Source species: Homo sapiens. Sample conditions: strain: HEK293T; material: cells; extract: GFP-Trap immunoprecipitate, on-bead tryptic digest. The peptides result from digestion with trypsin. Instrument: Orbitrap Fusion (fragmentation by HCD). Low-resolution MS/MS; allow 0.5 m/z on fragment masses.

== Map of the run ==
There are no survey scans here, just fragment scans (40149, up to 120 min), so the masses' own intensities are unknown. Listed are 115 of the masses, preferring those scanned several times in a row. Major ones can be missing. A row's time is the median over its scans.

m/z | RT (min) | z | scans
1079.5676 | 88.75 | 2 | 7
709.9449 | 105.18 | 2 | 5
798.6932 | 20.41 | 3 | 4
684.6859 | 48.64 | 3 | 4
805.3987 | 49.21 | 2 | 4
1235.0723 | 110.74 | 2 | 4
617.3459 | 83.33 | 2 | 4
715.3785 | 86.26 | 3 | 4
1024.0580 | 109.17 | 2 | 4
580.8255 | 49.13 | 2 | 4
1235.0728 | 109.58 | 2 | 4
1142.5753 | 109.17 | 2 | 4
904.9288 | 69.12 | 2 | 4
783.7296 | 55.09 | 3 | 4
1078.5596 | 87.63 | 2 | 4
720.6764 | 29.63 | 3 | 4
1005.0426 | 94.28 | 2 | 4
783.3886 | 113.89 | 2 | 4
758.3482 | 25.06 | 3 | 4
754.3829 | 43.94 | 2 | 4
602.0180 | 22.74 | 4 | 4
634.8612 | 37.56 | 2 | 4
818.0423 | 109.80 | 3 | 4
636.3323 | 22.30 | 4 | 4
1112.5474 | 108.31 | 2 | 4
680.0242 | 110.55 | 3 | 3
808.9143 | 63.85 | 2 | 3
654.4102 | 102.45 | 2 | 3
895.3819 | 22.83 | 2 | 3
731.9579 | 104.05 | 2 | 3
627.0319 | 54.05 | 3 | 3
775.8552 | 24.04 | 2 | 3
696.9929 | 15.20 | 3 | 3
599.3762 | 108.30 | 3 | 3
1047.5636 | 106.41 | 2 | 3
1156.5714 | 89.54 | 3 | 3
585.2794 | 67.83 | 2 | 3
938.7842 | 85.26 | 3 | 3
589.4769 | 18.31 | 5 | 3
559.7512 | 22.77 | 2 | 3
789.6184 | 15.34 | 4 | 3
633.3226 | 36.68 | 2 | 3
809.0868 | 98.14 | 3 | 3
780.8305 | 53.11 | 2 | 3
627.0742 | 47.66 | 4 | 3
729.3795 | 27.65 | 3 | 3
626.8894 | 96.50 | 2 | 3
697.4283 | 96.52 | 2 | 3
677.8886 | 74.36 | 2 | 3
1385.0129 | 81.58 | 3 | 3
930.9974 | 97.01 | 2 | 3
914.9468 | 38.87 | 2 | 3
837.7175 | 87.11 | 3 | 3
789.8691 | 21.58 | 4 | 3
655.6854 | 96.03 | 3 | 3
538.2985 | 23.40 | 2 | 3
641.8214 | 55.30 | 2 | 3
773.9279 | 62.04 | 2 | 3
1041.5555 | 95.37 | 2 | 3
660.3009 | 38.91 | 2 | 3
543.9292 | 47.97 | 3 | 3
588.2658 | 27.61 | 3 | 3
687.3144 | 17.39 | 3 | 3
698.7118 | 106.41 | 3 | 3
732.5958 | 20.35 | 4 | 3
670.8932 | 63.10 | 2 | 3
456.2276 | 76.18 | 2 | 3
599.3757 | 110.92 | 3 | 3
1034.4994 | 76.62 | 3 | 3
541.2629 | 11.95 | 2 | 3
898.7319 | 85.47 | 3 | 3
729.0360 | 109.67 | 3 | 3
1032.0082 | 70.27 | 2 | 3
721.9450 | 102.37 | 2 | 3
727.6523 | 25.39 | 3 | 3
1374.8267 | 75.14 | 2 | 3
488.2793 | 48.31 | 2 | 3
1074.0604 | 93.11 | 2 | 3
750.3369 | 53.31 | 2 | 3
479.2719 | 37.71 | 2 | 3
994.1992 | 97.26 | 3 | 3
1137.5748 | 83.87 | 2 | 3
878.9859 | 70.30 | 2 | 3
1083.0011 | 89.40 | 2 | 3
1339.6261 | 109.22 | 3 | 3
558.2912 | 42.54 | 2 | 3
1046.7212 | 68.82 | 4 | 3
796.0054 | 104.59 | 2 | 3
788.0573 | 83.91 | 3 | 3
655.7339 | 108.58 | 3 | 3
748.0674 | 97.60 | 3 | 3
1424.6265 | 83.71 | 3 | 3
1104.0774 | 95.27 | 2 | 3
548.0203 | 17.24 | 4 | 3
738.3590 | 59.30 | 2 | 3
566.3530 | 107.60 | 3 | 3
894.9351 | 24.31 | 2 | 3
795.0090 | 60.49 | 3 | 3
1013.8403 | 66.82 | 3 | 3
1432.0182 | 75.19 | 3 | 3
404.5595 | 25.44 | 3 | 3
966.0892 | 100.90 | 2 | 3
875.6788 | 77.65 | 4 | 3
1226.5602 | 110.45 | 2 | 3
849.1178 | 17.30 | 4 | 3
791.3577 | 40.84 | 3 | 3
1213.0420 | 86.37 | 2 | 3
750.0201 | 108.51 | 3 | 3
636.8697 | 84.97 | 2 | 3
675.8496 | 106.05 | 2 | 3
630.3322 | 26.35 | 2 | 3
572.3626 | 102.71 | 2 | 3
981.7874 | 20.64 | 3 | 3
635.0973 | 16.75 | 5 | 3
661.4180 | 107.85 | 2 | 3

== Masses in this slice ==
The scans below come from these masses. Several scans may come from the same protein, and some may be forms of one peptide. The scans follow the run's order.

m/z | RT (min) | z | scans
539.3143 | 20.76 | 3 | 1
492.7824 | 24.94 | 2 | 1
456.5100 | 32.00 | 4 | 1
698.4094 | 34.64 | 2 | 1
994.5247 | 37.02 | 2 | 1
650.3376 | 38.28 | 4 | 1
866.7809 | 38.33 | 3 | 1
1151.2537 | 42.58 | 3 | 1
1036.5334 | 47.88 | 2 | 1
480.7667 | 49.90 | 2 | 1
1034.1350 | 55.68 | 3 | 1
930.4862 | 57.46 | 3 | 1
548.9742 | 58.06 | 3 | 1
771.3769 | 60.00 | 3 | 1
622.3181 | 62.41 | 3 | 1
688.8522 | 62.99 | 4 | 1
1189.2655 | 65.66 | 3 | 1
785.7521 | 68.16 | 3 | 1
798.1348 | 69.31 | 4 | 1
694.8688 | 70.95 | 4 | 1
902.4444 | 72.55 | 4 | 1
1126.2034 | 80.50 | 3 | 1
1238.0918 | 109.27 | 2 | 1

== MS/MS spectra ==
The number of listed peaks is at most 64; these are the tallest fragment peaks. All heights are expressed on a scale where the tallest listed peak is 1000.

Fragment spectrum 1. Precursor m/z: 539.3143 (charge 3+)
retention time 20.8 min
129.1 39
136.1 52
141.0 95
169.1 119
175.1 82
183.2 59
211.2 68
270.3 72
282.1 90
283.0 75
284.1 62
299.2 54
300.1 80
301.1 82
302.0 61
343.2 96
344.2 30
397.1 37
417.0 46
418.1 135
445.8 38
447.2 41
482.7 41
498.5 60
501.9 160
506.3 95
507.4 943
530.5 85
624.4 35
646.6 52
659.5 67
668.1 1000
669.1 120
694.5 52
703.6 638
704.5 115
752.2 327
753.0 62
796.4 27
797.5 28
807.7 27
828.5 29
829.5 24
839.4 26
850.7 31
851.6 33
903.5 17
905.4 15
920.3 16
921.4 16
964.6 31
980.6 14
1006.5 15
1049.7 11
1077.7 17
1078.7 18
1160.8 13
Peptide call: LPAPTRTPATAPVPAR - 0.99
From: DNA repair protein XRCC1 (XRCC1, P18887)
Fragment matches:
y1+: 175.1
a2+: 183.2
b2+: 211.2
y5++: 270.3
b3+: 282.1
y3+: 343.2
b8++: 418.1
y13+++: 445.8
y15+++: 501.9
b11-H2O++: 530.5
y13++: 668.1
y14++: 703.6
y15++: 752.2
y10+: 980.6
b10+: 1006.5
b11+: 1077.7

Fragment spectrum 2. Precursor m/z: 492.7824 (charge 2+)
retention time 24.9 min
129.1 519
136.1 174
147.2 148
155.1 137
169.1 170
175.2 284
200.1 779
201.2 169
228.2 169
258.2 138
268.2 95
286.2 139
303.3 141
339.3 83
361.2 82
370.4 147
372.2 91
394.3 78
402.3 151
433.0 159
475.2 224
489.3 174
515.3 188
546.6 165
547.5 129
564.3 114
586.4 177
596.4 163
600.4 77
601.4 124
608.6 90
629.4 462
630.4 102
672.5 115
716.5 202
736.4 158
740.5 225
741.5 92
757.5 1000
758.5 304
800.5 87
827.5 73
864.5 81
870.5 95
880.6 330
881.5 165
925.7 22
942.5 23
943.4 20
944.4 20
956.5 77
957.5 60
Peptide call: NIQNLVQR - 0.99
From: Cytosolic iron-sulfur assembly component 3 (CIAO3, Q9H6Q4)
Fragment matches:
y1+: 175.2
a2+: 200.1
b2+: 228.2
y4++: 258.2
y2-NH3+: 286.2
y2+: 303.3
b3-NH3+: 339.3
y3+: 402.3
y4+: 515.3
y5+: 629.4
y5+ iso1: 630.4
y6-NH3+: 740.5
y6-NH3+ iso1: 741.5
y6+: 757.5
y6+ iso1: 758.5
y7+: 870.5

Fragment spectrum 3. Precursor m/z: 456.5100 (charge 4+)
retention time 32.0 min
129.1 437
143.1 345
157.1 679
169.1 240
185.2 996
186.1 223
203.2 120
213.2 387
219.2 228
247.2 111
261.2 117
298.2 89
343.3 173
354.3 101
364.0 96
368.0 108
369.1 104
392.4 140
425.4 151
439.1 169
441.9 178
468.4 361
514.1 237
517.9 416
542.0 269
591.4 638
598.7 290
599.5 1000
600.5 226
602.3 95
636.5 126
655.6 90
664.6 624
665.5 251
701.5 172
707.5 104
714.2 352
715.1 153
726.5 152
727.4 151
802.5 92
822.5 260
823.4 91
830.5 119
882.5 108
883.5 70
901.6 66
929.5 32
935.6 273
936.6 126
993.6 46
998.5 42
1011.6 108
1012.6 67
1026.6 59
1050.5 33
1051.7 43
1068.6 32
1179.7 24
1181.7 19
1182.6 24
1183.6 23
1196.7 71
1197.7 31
Peptide call: ALVIVMGKEGVHGGTLNK - 0.99
From: Isoform IIb of Profilin-2 (PFN2, P35080-2)
Fragment matches:
y1-H2O+: 129.1
a2+: 157.1
b2+: 185.2
y2+: 261.2
y7++: 364.0
y9++: 441.9
y12++: 598.7
y13++: 664.6
y14++: 714.2
y7+: 726.5
y9+: 882.5
y9+ iso1: 883.5
y10-H2O+: 993.6
b10+: 998.5
y10+: 1011.6
y10+ iso1: 1012.6
y12-NH3+: 1179.7
y12+: 1196.7
y12+ iso1: 1197.7

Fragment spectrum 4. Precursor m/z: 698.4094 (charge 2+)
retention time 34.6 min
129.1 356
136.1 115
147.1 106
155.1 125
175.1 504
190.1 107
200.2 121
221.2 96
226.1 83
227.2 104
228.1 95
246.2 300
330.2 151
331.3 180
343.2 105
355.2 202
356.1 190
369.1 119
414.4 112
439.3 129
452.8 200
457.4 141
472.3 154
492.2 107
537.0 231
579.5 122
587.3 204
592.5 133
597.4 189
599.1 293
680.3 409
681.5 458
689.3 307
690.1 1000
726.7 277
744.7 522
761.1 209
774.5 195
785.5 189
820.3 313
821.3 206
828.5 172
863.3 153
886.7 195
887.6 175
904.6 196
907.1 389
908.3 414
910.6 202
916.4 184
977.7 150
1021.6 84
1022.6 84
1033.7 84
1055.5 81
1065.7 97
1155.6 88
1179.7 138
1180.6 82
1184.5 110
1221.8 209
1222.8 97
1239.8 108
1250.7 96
Peptide call: KAYELALYLRR - 0.99
From: Isoform IIb of Profilin-2 (PFN2, P35080-2)
Fragment matches:
imm. Y: 136.1
y1+: 175.1
b2+: 200.2
y2+: 331.3
y7++: 452.8
b4+: 492.2
b5-H2O+: 587.3
y9++: 599.1
p-H2O++: 689.3
y6-NH3+: 774.5
y7+: 904.6
y8+: 1033.7
b9+: 1065.7
y9-NH3+: 1179.7
y9-NH3+ iso1: 1180.6
b10+: 1221.8
b10+ iso1: 1222.8
y10-NH3+: 1250.7

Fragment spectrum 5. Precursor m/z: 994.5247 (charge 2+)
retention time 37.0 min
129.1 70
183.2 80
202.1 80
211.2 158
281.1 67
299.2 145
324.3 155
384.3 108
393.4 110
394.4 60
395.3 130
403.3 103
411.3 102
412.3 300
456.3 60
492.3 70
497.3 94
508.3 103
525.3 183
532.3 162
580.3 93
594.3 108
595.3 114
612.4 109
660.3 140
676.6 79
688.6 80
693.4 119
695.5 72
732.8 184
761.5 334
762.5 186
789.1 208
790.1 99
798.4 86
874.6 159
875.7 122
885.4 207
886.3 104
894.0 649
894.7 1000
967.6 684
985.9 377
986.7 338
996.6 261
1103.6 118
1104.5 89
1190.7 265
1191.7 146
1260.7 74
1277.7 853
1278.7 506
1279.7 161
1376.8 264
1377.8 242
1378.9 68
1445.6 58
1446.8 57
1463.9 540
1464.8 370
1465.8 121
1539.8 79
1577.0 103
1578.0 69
Peptide call: NSPLLSVSSQTITKENNR - 0.99
From: RING finger protein 214 (RNF214, Q8ND24)
Fragment matches:
b2+: 202.1
b3-H2O+: 281.1
b3+: 299.2
a4+: 384.3
b4-NH3+: 395.3
y3+: 403.3
b4+: 412.3
a5+: 497.3
b5-NH3+: 508.3
b5+: 525.3
y4+: 532.3
b6-H2O+: 594.3
b6-NH3+: 595.3
b6+: 612.4
y5+: 660.3
b7-H2O+: 693.4
y6+: 761.5
y6+ iso1: 762.5
y14++: 789.1
b8+: 798.4
y7+: 874.6
y16++: 894.0
p-H2O++: 985.9
b10-NH3+: 996.6
y9+: 1103.6
y9+ iso1: 1104.5
y10+: 1190.7
y10+ iso1: 1191.7
y11-NH3+: 1260.7
y11+: 1277.7
y11+ iso1: 1278.7
y12+: 1376.8
y12+ iso1: 1377.8
y13+: 1463.9
y13+ iso1: 1464.8
y14+: 1577.0
y14+ iso1: 1578.0

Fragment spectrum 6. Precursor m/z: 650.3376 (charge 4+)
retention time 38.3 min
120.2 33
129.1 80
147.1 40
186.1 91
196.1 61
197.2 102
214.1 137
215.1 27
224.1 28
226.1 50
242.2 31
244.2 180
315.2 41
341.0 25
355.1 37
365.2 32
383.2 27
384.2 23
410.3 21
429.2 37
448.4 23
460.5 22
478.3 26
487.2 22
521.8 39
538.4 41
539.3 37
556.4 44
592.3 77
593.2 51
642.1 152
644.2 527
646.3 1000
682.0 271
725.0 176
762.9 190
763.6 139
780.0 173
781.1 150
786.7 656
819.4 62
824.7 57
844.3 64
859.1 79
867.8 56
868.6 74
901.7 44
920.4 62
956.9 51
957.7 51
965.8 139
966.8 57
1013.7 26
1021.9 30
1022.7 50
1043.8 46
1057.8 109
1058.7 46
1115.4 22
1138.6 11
Peptide call: QIANEIPVSSNRRDEYGLPSQPK - 0.99
From: 5'-3' exoribonuclease 1 (XRN1, Q8IZH2)
Fragment matches:
y1-H2O+: 129.1
y1+: 147.1
a2+: 214.1
b2-H2O+: 224.1
y2-H2O+: 226.1
b2+: 242.2
y2+: 244.2
y17+++ or b17+++: 644.2
y18+++ or b18+++: 682.0
y20+++: 762.9
y21+++: 786.7
y17++ or b17++: 965.8

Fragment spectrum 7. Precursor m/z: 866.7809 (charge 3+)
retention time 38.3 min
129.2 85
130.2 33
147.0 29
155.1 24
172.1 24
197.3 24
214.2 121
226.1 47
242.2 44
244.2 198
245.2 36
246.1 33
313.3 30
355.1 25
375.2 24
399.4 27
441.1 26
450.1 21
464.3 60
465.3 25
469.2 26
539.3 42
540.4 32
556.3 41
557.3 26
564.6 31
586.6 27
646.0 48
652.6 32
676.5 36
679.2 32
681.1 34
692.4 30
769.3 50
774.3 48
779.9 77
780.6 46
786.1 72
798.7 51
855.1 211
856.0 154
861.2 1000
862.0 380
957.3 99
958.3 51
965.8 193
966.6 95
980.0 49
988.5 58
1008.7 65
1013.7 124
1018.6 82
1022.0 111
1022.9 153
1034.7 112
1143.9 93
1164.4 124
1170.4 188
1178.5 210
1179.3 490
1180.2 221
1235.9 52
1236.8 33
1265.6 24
The same neutral mass as scan 6, at another charge and at about the same time. The peaks in common include that scan's b2+, y1+ and y2+.
Peptide call: QIANEIPVSSNRRDEYGLPSQPK - 0.98
From: 5'-3' exoribonuclease 1 (XRN1, Q8IZH2)
Fragment matches:
y1-H2O+: 129.2
y1+: 147.0
a2+: 214.2
y2-H2O+: 226.1
b2+: 242.2
y2+: 244.2
b3+: 313.3
b15++: 855.1
p-H2O+++: 861.2
y17++ or b17++: 965.8
y9+: 1018.6
y18++ or b18++: 1022.0
y20++: 1143.9
y21-H2O++: 1170.4
b21++: 1178.5
y21++: 1179.3
y22++: 1235.9

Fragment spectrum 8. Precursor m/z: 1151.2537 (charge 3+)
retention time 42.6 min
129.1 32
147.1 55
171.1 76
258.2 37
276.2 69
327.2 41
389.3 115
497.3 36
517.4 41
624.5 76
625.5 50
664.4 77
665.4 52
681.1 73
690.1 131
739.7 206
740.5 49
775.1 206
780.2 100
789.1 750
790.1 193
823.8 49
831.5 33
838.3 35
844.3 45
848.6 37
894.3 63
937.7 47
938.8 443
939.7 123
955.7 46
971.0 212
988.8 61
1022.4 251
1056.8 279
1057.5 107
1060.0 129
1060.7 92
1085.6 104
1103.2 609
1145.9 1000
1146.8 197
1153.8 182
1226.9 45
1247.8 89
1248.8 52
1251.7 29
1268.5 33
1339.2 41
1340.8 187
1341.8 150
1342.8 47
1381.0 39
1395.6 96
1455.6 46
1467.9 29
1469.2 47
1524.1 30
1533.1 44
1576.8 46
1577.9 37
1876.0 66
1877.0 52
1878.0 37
Peptide call: VVQTDETARKPDHVPISSEDERNAIFQLEK - 0.99
From: Ubiquitin-like modifier-activating enzyme 6 (UBA6, A0AVT1)
Fragment matches:
y1-H2O+: 129.1
y1+: 147.1
a2+: 171.1
y2-H2O+: 258.2
y2+: 276.2
b3+: 327.2
y3+: 389.3
y4+: 517.4
y10++: 624.5
y5+: 664.4
b13++: 739.7
b14-H2O++: 780.2
b14++: 789.1
y7-NH3+: 831.5
b8+: 844.3
y7+: 848.6
b17++: 937.7
y16++: 938.8
y25+++: 971.0
y18++: 1056.8
b28+++: 1060.0
y28+++: 1085.6
b20++: 1103.2
y20-H2O++: 1153.8
y21++: 1226.9
y10+: 1247.8
y10+ iso1: 1248.8
b12+: 1340.8
b12+ iso1: 1341.8
y25++: 1455.6
b14+: 1576.8
b14+ iso1: 1577.9
y16+: 1876.0
y16+ iso1: 1877.0

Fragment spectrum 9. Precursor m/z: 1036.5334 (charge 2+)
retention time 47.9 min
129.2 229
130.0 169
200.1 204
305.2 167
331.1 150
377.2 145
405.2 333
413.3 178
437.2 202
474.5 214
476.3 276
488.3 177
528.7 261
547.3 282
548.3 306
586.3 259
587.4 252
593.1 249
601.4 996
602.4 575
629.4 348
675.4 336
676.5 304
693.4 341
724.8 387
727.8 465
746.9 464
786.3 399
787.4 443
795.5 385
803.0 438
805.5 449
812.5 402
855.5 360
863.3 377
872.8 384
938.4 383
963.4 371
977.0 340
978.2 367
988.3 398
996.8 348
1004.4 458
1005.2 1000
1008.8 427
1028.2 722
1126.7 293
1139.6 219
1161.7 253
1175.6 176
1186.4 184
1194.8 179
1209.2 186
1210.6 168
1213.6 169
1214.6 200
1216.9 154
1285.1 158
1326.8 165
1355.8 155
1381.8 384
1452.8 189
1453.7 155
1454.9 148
Peptide call: M[Oxidation]QEAAAVAAAAAAAAAAAVGSVGR - 0.90
From: Forkhead box protein B2 (FOXB2, Q5VYV0)
Fragment matches:
y3+: 331.1
a3+: 377.2
b3+: 405.2
b4+: 476.3
b5+: 547.3
y18++: 727.8
y9+: 787.4
y23++: 963.4
y15+: 1213.6
b14+: 1214.6
y17+: 1355.8

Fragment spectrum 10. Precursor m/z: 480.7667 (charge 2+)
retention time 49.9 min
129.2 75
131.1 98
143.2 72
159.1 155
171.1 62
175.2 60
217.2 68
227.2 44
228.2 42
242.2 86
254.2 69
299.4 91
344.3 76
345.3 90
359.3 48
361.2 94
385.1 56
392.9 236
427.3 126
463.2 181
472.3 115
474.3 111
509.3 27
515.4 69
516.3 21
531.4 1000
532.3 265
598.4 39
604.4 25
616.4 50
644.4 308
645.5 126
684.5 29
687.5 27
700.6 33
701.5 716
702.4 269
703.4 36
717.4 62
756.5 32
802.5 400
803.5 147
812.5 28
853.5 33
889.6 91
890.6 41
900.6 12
Peptide call: ASTGLGIRW - 0.99
From: Cytosolic iron-sulfur assembly component 3 (CIAO3, Q9H6Q4)
Fragment matches:
a2+: 131.1
b3-H2O+: 242.2
y2-NH3+: 344.3
y2+: 361.2
y7-H2O++: 392.9
y3+: 474.3
y4+: 531.4
y4+ iso1: 532.3
y5+: 644.4
y5+ iso1: 645.5
y6-NH3+: 684.5
y6+: 701.5
y6+ iso1: 702.4
b8+: 756.5
y7+: 802.5
y7+ iso1: 803.5
y8+: 889.6
y8+ iso1: 890.6

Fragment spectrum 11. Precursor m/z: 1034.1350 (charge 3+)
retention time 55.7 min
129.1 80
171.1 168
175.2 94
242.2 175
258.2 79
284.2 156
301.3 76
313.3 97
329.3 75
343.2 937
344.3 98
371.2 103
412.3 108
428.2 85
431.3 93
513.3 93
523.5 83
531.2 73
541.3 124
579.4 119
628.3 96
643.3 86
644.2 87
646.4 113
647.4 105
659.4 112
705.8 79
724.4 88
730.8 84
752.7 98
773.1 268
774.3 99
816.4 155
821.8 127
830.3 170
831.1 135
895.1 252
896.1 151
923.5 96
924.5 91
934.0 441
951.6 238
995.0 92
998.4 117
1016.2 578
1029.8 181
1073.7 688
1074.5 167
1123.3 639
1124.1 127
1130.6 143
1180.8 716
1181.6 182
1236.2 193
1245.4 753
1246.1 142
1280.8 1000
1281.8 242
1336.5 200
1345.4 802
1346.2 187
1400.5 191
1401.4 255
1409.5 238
Peptide call: VAIQEAEDVDELEDEEEGAETRGAGDPAR - 0.99
From: La-related protein 6 (LARP6, Q9BRS8)
Fragment matches:
b2+: 171.1
y1+: 175.2
y5++: 258.2
b3+: 284.2
y3+: 343.2
b4+: 412.3
a5+: 513.3
b5-H2O+: 523.5
b5+: 541.3
y12++: 579.4
y7+: 643.3
b7-NH3+: 724.4
y15++: 773.1
y16++: 830.3
y17++: 895.1
y26-H2O+++: 934.0
y18++: 951.6
y19++: 1016.2
y20++: 1073.7
y21++: 1123.3
y22++: 1180.8
y23-H2O++: 1236.2
y23++: 1245.4
y24++: 1280.8
y25++: 1345.4
y26++: 1409.5

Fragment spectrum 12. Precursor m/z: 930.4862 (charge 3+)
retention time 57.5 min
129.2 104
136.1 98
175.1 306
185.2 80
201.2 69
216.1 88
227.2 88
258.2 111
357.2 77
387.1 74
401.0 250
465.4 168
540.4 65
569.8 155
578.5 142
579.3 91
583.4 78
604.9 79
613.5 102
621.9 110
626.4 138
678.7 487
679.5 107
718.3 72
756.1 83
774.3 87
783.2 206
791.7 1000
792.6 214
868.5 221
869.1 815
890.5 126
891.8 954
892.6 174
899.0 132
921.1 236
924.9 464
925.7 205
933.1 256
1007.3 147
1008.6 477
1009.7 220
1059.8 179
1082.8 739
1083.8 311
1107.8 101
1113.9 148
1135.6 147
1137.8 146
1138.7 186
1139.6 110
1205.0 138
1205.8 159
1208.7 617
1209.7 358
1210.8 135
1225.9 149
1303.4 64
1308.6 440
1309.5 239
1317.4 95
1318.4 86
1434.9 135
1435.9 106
Peptide call: GEAVLRPGLDAEPELSPEEQRVLER - 0.99
From: Protein cholesin (CHLSN, Q9BRJ6)
Fragment matches:
y1+: 175.1
b3+: 258.2
b4+: 357.2
y6++: 401.0
y7++: 465.4
b11++: 540.4
y9++: 578.5
b12++: 604.9
y10++: 621.9
b6+: 626.4
y11++: 678.7
b14++: 718.3
b15++ or y20+++: 774.3
y13++: 791.7
y23+++: 868.5
y15++: 891.8
p-H2O+++: 924.9
b10+: 1008.6
b10+ iso1: 1009.7
b20++: 1059.8
y19++: 1082.8
b21++: 1137.8
b12+: 1208.7
b12+ iso1: 1209.7
b24++: 1308.6
b14+: 1434.9
b14+ iso1: 1435.9

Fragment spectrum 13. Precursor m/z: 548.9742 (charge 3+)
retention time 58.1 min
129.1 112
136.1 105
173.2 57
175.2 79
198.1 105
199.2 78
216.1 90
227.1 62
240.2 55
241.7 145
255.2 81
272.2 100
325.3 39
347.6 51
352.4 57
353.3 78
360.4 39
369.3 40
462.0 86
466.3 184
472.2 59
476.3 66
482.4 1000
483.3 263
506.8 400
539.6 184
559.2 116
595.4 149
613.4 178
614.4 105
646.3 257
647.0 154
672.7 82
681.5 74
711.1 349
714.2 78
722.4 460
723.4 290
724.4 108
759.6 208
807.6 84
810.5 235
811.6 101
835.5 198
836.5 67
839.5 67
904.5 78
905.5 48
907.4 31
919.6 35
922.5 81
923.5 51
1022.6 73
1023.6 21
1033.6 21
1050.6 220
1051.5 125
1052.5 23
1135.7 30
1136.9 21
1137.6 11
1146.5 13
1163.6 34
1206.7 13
Peptide call: LRSDSYISQLPLPR - 0.99
From: Isoform 3 of Ankyrin repeat and SOCS box protein 3 (ASB3, Q9Y575-3) (or a close relative)
Fragment matches:
imm. Y: 136.1
y1+: 175.2
y4++: 241.7
y2-NH3+: 255.2
y2+: 272.2
b8++: 462.0
b4+: 472.2
y4+: 482.4
y4+ iso1: 483.3
y5+: 595.4
b6+: 722.4
y7+: 810.5
y7+ iso1: 811.6
b7+: 835.5
b7+ iso1: 836.5
b8-H2O+: 904.5
b8+: 922.5
b9+: 1050.6
b9+ iso1: 1051.5
b10+: 1163.6

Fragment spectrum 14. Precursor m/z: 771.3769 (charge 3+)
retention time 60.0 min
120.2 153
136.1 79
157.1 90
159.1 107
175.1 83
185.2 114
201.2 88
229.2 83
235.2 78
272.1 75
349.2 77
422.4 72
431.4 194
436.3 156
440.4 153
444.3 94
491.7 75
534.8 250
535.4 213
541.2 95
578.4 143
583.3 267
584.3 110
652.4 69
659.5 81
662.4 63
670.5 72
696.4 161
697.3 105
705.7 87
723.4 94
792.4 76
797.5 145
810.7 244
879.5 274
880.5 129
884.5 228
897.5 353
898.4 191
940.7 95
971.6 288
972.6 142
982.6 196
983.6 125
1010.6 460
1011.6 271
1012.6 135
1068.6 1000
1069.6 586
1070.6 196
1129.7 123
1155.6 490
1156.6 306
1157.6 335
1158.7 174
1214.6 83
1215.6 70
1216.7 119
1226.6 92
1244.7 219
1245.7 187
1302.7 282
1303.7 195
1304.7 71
Peptide call: YRSASSASSLFSPSSTLFSSSR - 0.99
From: Pumilio homolog 1 (PUM1, Q14671)
Fragment matches:
imm. F: 120.2
y1+: 175.1
y3+: 349.2
y4+: 436.3
y11++: 578.4
y5+: 583.3
y5+ iso1: 584.3
b6+: 652.4
b13-H2O++: 662.4
y6+: 696.4
b7+: 723.4
b8-H2O+: 792.4
y7+: 797.5
b9-H2O+: 879.5
y8+: 884.5
b9+: 897.5
b9+ iso1: 898.4
y9+: 971.6
y9+ iso1: 972.6
b19++ or a10+: 982.6
b10+: 1010.6
b10+ iso1: 1011.6
y10+: 1068.6
y11+: 1155.6
y11+ iso1: 1156.6
b11+: 1157.6
b11+ iso1: 1158.7
b12-H2O+: 1226.6
b12+: 1244.7
b12+ iso1: 1245.7
y12+: 1302.7
y12+ iso1: 1303.7

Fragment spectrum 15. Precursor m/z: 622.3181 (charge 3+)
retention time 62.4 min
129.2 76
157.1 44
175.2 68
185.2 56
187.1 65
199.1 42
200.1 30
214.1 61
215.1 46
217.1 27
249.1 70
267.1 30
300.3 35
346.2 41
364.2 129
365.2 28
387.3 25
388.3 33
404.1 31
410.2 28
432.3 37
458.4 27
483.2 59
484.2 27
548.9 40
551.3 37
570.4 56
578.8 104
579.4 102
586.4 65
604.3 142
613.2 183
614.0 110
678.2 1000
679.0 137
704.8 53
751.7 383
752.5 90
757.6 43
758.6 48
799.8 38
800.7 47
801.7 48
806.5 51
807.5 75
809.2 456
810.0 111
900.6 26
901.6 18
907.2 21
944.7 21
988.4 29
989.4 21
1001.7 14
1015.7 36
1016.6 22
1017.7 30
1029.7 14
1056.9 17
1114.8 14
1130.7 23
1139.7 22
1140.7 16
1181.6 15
Peptide call: TM[Oxidation]DFPTPAAAFRSPLAR - 0.99
From: NFU1 iron-sulfur cluster scaffold homolog, mitochondrial (NFU1, Q9UMS0)
Fragment matches:
y1+: 175.2
b2+: 249.1
b3-H2O+: 346.2
b3+: 364.2
b3+ iso1: 365.2
y11++: 578.8
y13++: 678.2
y14++: 751.7
b7+: 806.5
y15++: 809.2

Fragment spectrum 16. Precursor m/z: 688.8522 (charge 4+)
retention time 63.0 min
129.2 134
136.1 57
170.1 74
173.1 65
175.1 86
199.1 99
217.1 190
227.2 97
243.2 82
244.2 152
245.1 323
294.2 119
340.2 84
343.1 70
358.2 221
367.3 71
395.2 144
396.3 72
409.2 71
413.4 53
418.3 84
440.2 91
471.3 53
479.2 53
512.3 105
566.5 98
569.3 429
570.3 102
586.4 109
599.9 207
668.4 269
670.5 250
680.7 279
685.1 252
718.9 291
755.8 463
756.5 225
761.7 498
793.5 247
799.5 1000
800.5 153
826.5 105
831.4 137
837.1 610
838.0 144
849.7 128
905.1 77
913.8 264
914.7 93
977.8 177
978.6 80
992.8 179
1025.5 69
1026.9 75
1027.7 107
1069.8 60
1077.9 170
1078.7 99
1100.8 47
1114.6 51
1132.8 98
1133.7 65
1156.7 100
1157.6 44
Peptide call: DEILQTVKEEQSRLEQGLSEHQR - 0.99
From: E3 ubiquitin-protein ligase LRSAM1 (LRSAM1, Q6UWE0)
Fragment matches:
y1+: 175.1
a2+: 217.1
b2+: 245.1
b3-H2O+: 340.2
b3+: 358.2
y3+: 440.2
b4+: 471.3
y14+++: 566.5
y4+: 569.3
y4+ iso1: 570.3
y18+++: 718.9
y19+++: 761.7
b7+: 799.5
b7+ iso1: 800.5
y7+: 826.5
y21+++: 837.1
y15++: 913.8
y16++: 977.8
b17++: 992.8
y17++: 1026.9
y18++: 1077.9
y19-H2O++: 1132.8

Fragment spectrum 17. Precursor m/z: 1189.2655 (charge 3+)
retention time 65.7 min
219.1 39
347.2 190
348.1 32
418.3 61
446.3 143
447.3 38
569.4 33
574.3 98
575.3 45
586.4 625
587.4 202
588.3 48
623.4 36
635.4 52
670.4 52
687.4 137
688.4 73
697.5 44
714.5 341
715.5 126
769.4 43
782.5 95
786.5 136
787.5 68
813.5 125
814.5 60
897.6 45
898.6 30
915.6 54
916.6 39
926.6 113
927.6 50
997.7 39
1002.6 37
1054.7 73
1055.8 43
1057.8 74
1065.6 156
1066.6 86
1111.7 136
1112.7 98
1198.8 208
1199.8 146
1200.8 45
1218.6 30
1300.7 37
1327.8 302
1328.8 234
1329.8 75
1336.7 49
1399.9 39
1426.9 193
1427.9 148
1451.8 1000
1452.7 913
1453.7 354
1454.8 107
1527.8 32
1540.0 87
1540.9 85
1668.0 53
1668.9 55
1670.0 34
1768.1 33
Peptide call: QTEVETVM[Oxidation]SEVSGFPMPQLDPRVLEVYRGVR at M+1 - 0.40 or QTEVETVMSEVSGFPM[Oxidation]PQLDPRVLEVYRGVR at M+1 - 0.05 or something else - 0.55
These differ only in where the modification sits.
From: Bystin (BYSL, Q13895), if the peptide is right
Fragment matches under the best match:
b5-H2O+: 569.4
b6-H2O+: 670.4
b7-H2O+: 769.4
y13++: 786.5
b18++: 997.7
b20++: 1111.7
b12+: 1336.7
b25-H2O++: 1399.9
b27++: 1540.0

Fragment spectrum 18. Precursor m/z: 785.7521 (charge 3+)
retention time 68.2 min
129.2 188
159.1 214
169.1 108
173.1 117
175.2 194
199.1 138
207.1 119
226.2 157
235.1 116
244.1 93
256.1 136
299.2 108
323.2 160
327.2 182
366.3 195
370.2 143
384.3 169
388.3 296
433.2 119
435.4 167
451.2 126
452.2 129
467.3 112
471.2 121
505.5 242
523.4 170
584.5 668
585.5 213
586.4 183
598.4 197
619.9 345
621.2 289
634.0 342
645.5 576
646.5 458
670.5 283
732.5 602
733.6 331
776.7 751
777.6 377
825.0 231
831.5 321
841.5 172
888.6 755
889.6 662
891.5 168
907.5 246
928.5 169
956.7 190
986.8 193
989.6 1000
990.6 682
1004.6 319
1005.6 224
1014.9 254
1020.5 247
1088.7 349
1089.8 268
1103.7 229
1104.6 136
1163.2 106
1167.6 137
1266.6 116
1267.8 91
Peptide call: TGPAGPEGKEQDVVTGVSPLLFR at M+1 - 0.99
From: Microtubule-associated serine/threonine-protein kinase 2 (MAST2, Q6P0Q8)
Fragment matches:
b2+: 159.1
y1+: 175.2
b3+: 256.1
a4+: 299.2
b4+: 327.2
b5-H2O+: 366.3
b5+: 384.3
y3+: 435.4
b12++: 584.5
b13++: 634.0
y5+: 645.5
y6+: 732.5
y6+ iso1: 733.6
y7+: 831.5
y8+: 888.6
b10-NH3+: 907.5
y9+: 989.6
y9+ iso1: 990.6
y19++: 1014.9
y10+: 1088.7
y10+ iso1: 1089.8
b12+: 1167.6
b13+: 1266.6

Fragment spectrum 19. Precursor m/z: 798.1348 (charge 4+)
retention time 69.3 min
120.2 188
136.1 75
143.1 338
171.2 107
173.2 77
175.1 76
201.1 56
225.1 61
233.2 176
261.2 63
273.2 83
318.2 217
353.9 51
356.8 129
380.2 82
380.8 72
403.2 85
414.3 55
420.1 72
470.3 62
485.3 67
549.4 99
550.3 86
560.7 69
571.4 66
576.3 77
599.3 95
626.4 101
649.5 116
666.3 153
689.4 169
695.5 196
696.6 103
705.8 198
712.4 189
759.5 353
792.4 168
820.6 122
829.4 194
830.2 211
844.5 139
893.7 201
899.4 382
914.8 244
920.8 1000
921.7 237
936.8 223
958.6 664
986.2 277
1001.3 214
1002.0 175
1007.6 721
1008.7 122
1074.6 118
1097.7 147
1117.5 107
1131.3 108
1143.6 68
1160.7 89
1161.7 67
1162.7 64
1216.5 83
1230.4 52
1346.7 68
Peptide call: GIFLGDQWRDSAWGTSDHSVSQPIM[Oxidation]VQR - 0.90
From: Pumilio homolog 1 (PUM1, Q14671)
Fragment matches:
imm. F: 120.2
a2+: 143.1
b2+: 171.2
y1+: 175.1
b3+: 318.2
y6++: 380.2
a4+: 403.2
b5-H2O+: 470.3
y4+: 549.4
y11++: 649.5
y6+: 759.5
y21+++ or y15-H2O++: 820.6
y15++: 829.4
b8-H2O+: 899.4
y24+++: 920.8
y18++ or y26-H2O+++: 1001.3
y26+++: 1007.6
y10+: 1160.7
y10+ iso1: 1161.7
b22++: 1216.5
y21++: 1230.4
b12+: 1346.7

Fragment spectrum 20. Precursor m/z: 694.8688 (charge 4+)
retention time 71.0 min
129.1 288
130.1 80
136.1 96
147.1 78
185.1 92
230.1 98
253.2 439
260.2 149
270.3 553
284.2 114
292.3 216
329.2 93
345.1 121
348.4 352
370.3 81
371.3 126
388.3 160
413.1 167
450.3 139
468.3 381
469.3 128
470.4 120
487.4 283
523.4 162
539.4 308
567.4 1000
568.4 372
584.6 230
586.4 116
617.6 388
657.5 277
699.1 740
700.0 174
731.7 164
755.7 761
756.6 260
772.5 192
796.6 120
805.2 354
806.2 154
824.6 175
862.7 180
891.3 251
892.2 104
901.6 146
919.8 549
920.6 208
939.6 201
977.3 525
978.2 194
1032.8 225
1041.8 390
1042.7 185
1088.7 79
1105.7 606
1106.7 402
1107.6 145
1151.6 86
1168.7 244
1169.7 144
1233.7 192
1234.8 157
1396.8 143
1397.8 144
Peptide call: IRPTVQEDGGDVIYKGFEDGIVQLK - 0.99
From: NFU1 iron-sulfur cluster scaffold homolog, mitochondrial (NFU1, Q9UMS0)
Fragment matches:
y1-H2O+: 129.1
imm. Y: 136.1
y1+: 147.1
b2-NH3+: 253.2
y2+: 260.2
b2+: 270.3
b5++: 284.2
b6++: 348.4
y3-H2O+: 370.3
y3-NH3+: 371.3
y3+: 388.3
b7++: 413.1
b4-H2O+: 450.3
b4+: 468.3
b4+ iso1: 469.3
y4+: 487.4
a5+: 539.4
b5+: 567.4
b5+ iso1: 568.4
y11++: 617.6
y6+: 657.5
y12++: 699.1
y13++: 755.7
y7+: 772.5
y14++: 805.2
b7+: 824.6
y15++: 862.7
y16++: 891.3
y8+: 901.6
y17++: 919.8
b8+: 939.6
y18++: 977.3
y19-H2O++: 1032.8
y19++: 1041.8
y10-NH3+: 1088.7
y10+: 1105.7
y10+ iso1: 1106.7
b11-NH3+: 1151.6
b11+: 1168.7
b11+ iso1: 1169.7
y11+: 1233.7
y11+ iso1: 1234.8
y12+: 1396.8
y12+ iso1: 1397.8

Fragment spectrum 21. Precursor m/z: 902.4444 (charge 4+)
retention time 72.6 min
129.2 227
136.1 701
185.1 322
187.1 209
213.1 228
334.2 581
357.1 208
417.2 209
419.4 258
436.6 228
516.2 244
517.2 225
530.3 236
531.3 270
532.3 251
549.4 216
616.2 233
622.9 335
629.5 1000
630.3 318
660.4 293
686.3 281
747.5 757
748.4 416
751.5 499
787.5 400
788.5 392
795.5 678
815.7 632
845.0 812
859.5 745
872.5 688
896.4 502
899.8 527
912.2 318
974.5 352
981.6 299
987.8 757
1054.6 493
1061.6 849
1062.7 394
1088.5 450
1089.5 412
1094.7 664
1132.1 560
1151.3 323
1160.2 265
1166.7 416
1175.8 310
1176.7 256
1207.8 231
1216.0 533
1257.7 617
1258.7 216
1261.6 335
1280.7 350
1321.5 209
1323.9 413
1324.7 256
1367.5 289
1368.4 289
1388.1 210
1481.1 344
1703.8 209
Peptide call: LGYLTVGEQSEELVTRETGDGDPVSNISQTHFK - 0.99
From: Protein PRR14L (PRR14L, Q5THK1)
Fragment matches:
y1-H2O+: 129.2
imm. Y: 136.1
b3+: 334.2
b8++: 417.2
a4+: 419.4
b5-H2O+: 530.3
y9++ or b5-NH3+: 531.3
y11++ or b6-H2O+: 629.5
y5+: 660.4
b7-H2O+: 686.3
y6+: 747.5
y6+ iso1: 748.4
y8+: 974.5
y27+++: 987.8
y29+++: 1054.6
y9+: 1061.6
y9+ iso1: 1062.7
y20++: 1094.7
y21++: 1151.3
b22-H2O++: 1166.7
b22++: 1175.8
y22++: 1216.0
y11+: 1257.7
y11+ iso1: 1258.7
y24++: 1323.9
y25++: 1388.1
y27++: 1481.1

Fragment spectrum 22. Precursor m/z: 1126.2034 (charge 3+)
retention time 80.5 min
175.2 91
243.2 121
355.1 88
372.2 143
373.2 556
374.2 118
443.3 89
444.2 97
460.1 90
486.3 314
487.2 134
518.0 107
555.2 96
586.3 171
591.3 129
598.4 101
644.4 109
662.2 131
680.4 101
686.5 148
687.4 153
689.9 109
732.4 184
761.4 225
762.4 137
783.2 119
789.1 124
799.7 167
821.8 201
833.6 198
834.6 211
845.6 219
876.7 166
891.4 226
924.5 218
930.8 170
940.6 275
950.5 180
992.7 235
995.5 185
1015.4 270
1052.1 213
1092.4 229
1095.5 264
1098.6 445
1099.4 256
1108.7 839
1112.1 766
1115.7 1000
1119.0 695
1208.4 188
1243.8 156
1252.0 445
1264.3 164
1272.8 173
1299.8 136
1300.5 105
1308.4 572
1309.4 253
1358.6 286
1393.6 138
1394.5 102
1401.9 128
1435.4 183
Peptide call: SDLQM[Oxidation]AVLSFEKDDDHNGHIDFITAASNLR at M+1 - 0.60 or SDLQM[Oxidation]AVLSFEKDDDHN[Deamidated]GHIDFITAASNLR - 0.30
Deamidation and a 13C precursor both add about 1 Da.
From: Ubiquitin-like modifier-activating enzyme 6 (UBA6, A0AVT1)
Fragment matches under the best match:
y1+ or a2+: 175.2
b4+: 444.2
b5+: 591.3
b6-H2O+: 644.4
b6+: 662.2
y7+: 732.4
b7+: 761.4
b7+ iso1: 762.4
y15++: 833.6
y8+: 845.6
y16++: 891.4
b16++: 924.5
y9+: 992.7
b10+: 1108.7
y21++: 1208.4
y22++: 1252.0
y23++: 1308.4
y25++: 1393.6
b26-H2O++: 1435.4

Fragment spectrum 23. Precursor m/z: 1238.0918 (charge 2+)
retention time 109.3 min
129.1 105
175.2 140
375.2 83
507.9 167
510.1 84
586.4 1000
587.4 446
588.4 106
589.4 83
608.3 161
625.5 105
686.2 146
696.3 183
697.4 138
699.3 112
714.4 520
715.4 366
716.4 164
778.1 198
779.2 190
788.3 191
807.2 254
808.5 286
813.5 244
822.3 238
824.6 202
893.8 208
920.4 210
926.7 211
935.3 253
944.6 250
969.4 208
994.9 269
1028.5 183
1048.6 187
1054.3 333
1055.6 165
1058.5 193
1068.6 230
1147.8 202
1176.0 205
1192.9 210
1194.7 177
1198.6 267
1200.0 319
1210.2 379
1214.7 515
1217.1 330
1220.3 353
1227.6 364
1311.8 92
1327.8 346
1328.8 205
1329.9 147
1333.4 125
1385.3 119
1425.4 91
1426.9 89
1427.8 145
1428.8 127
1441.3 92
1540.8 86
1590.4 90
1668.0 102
Peptide call: no reliable match

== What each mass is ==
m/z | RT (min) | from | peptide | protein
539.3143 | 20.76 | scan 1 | LPAPTRTPATAPVPAR | XRCC1
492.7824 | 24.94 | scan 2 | NIQNLVQR | CIAO3
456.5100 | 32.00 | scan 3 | ALVIVMGKEGVHGGTLNK | PFN2
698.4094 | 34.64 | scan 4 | KAYELALYLRR | PFN2
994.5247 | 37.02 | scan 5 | NSPLLSVSSQTITKENNR | RNF214
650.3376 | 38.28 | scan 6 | QIANEIPVSSNRRDEYGLPSQPK | XRN1
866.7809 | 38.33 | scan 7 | QIANEIPVSSNRRDEYGLPSQPK | XRN1
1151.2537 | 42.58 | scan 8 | VVQTDETARKPDHVPISSEDERNAIFQLEK | UBA6
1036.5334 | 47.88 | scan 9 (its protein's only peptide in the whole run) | M[Oxidation]QEAAAVAAAAAAAAAAAVGSVGR | FOXB2 (rests on one peptide)
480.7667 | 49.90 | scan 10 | ASTGLGIRW | CIAO3
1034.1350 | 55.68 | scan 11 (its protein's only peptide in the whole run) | VAIQEAEDVDELEDEEEGAETRGAGDPAR | LARP6 (rests on one peptide)
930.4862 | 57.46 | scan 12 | GEAVLRPGLDAEPELSPEEQRVLER | CHLSN
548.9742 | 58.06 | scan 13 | LRSDSYISQLPLPR | ASB3 (or a close relative)
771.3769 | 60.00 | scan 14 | YRSASSASSLFSPSSTLFSSSR | PUM1
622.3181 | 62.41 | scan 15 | TM[Oxidation]DFPTPAAAFRSPLAR | NFU1
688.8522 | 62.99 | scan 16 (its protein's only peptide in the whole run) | DEILQTVKEEQSRLEQGLSEHQR | LRSAM1 (rests on one peptide)
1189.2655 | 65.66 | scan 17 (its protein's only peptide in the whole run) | QTEVETVM[Oxidation]SEVSGFPMPQLDPRVLEVYRGVR at M+1 (only a guess) | BYSL, if the peptide is right (rests on one peptide)
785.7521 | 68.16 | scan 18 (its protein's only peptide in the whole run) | TGPAGPEGKEQDVVTGVSPLLFR at M+1 | MAST2 (rests on one peptide)
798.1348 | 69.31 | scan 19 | GIFLGDQWRDSAWGTSDHSVSQPIM[Oxidation]VQR | PUM1
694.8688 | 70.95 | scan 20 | IRPTVQEDGGDVIYKGFEDGIVQLK | NFU1
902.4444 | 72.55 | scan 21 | LGYLTVGEQSEELVTRETGDGDPVSNISQTHFK | PRR14L
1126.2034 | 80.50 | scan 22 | SDLQM[Oxidation]AVLSFEKDDDHNGHIDFITAASNLR at M+1 (uncertain) | UBA6
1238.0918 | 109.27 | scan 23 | unlabelled | -

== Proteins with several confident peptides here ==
- Scans 2 and 10: 2 peptides of Cytosolic iron-sulfur assembly component 3 (CIAO3, Q9H6Q4). These scans cover residues 372-379 and 468-476 of its 476 residues.
- Scans 3 and 4: 2 peptides of Isoform IIb of Profilin-2 (PFN2, P35080-2). These scans cover residues 109-137 of its 140 residues.
- Scans 8 and 22: 2 peptides of Ubiquitin-like modifier-activating enzyme 6 (UBA6, A0AVT1). These scans cover residues 801-830 and 840-869 of its 1052 residues.
- Scans 14 and 19: 2 peptides of Pumilio homolog 1 (PUM1, Q14671). These scans cover residues 165-192 and 795-816 of its 1186 residues.
- Scans 15 and 20: 2 peptides of NFU1 iron-sulfur cluster scaffold homolog, mitochondrial (NFU1, Q9UMS0). These scans cover residues 85-101 and 181-205 of its 254 residues.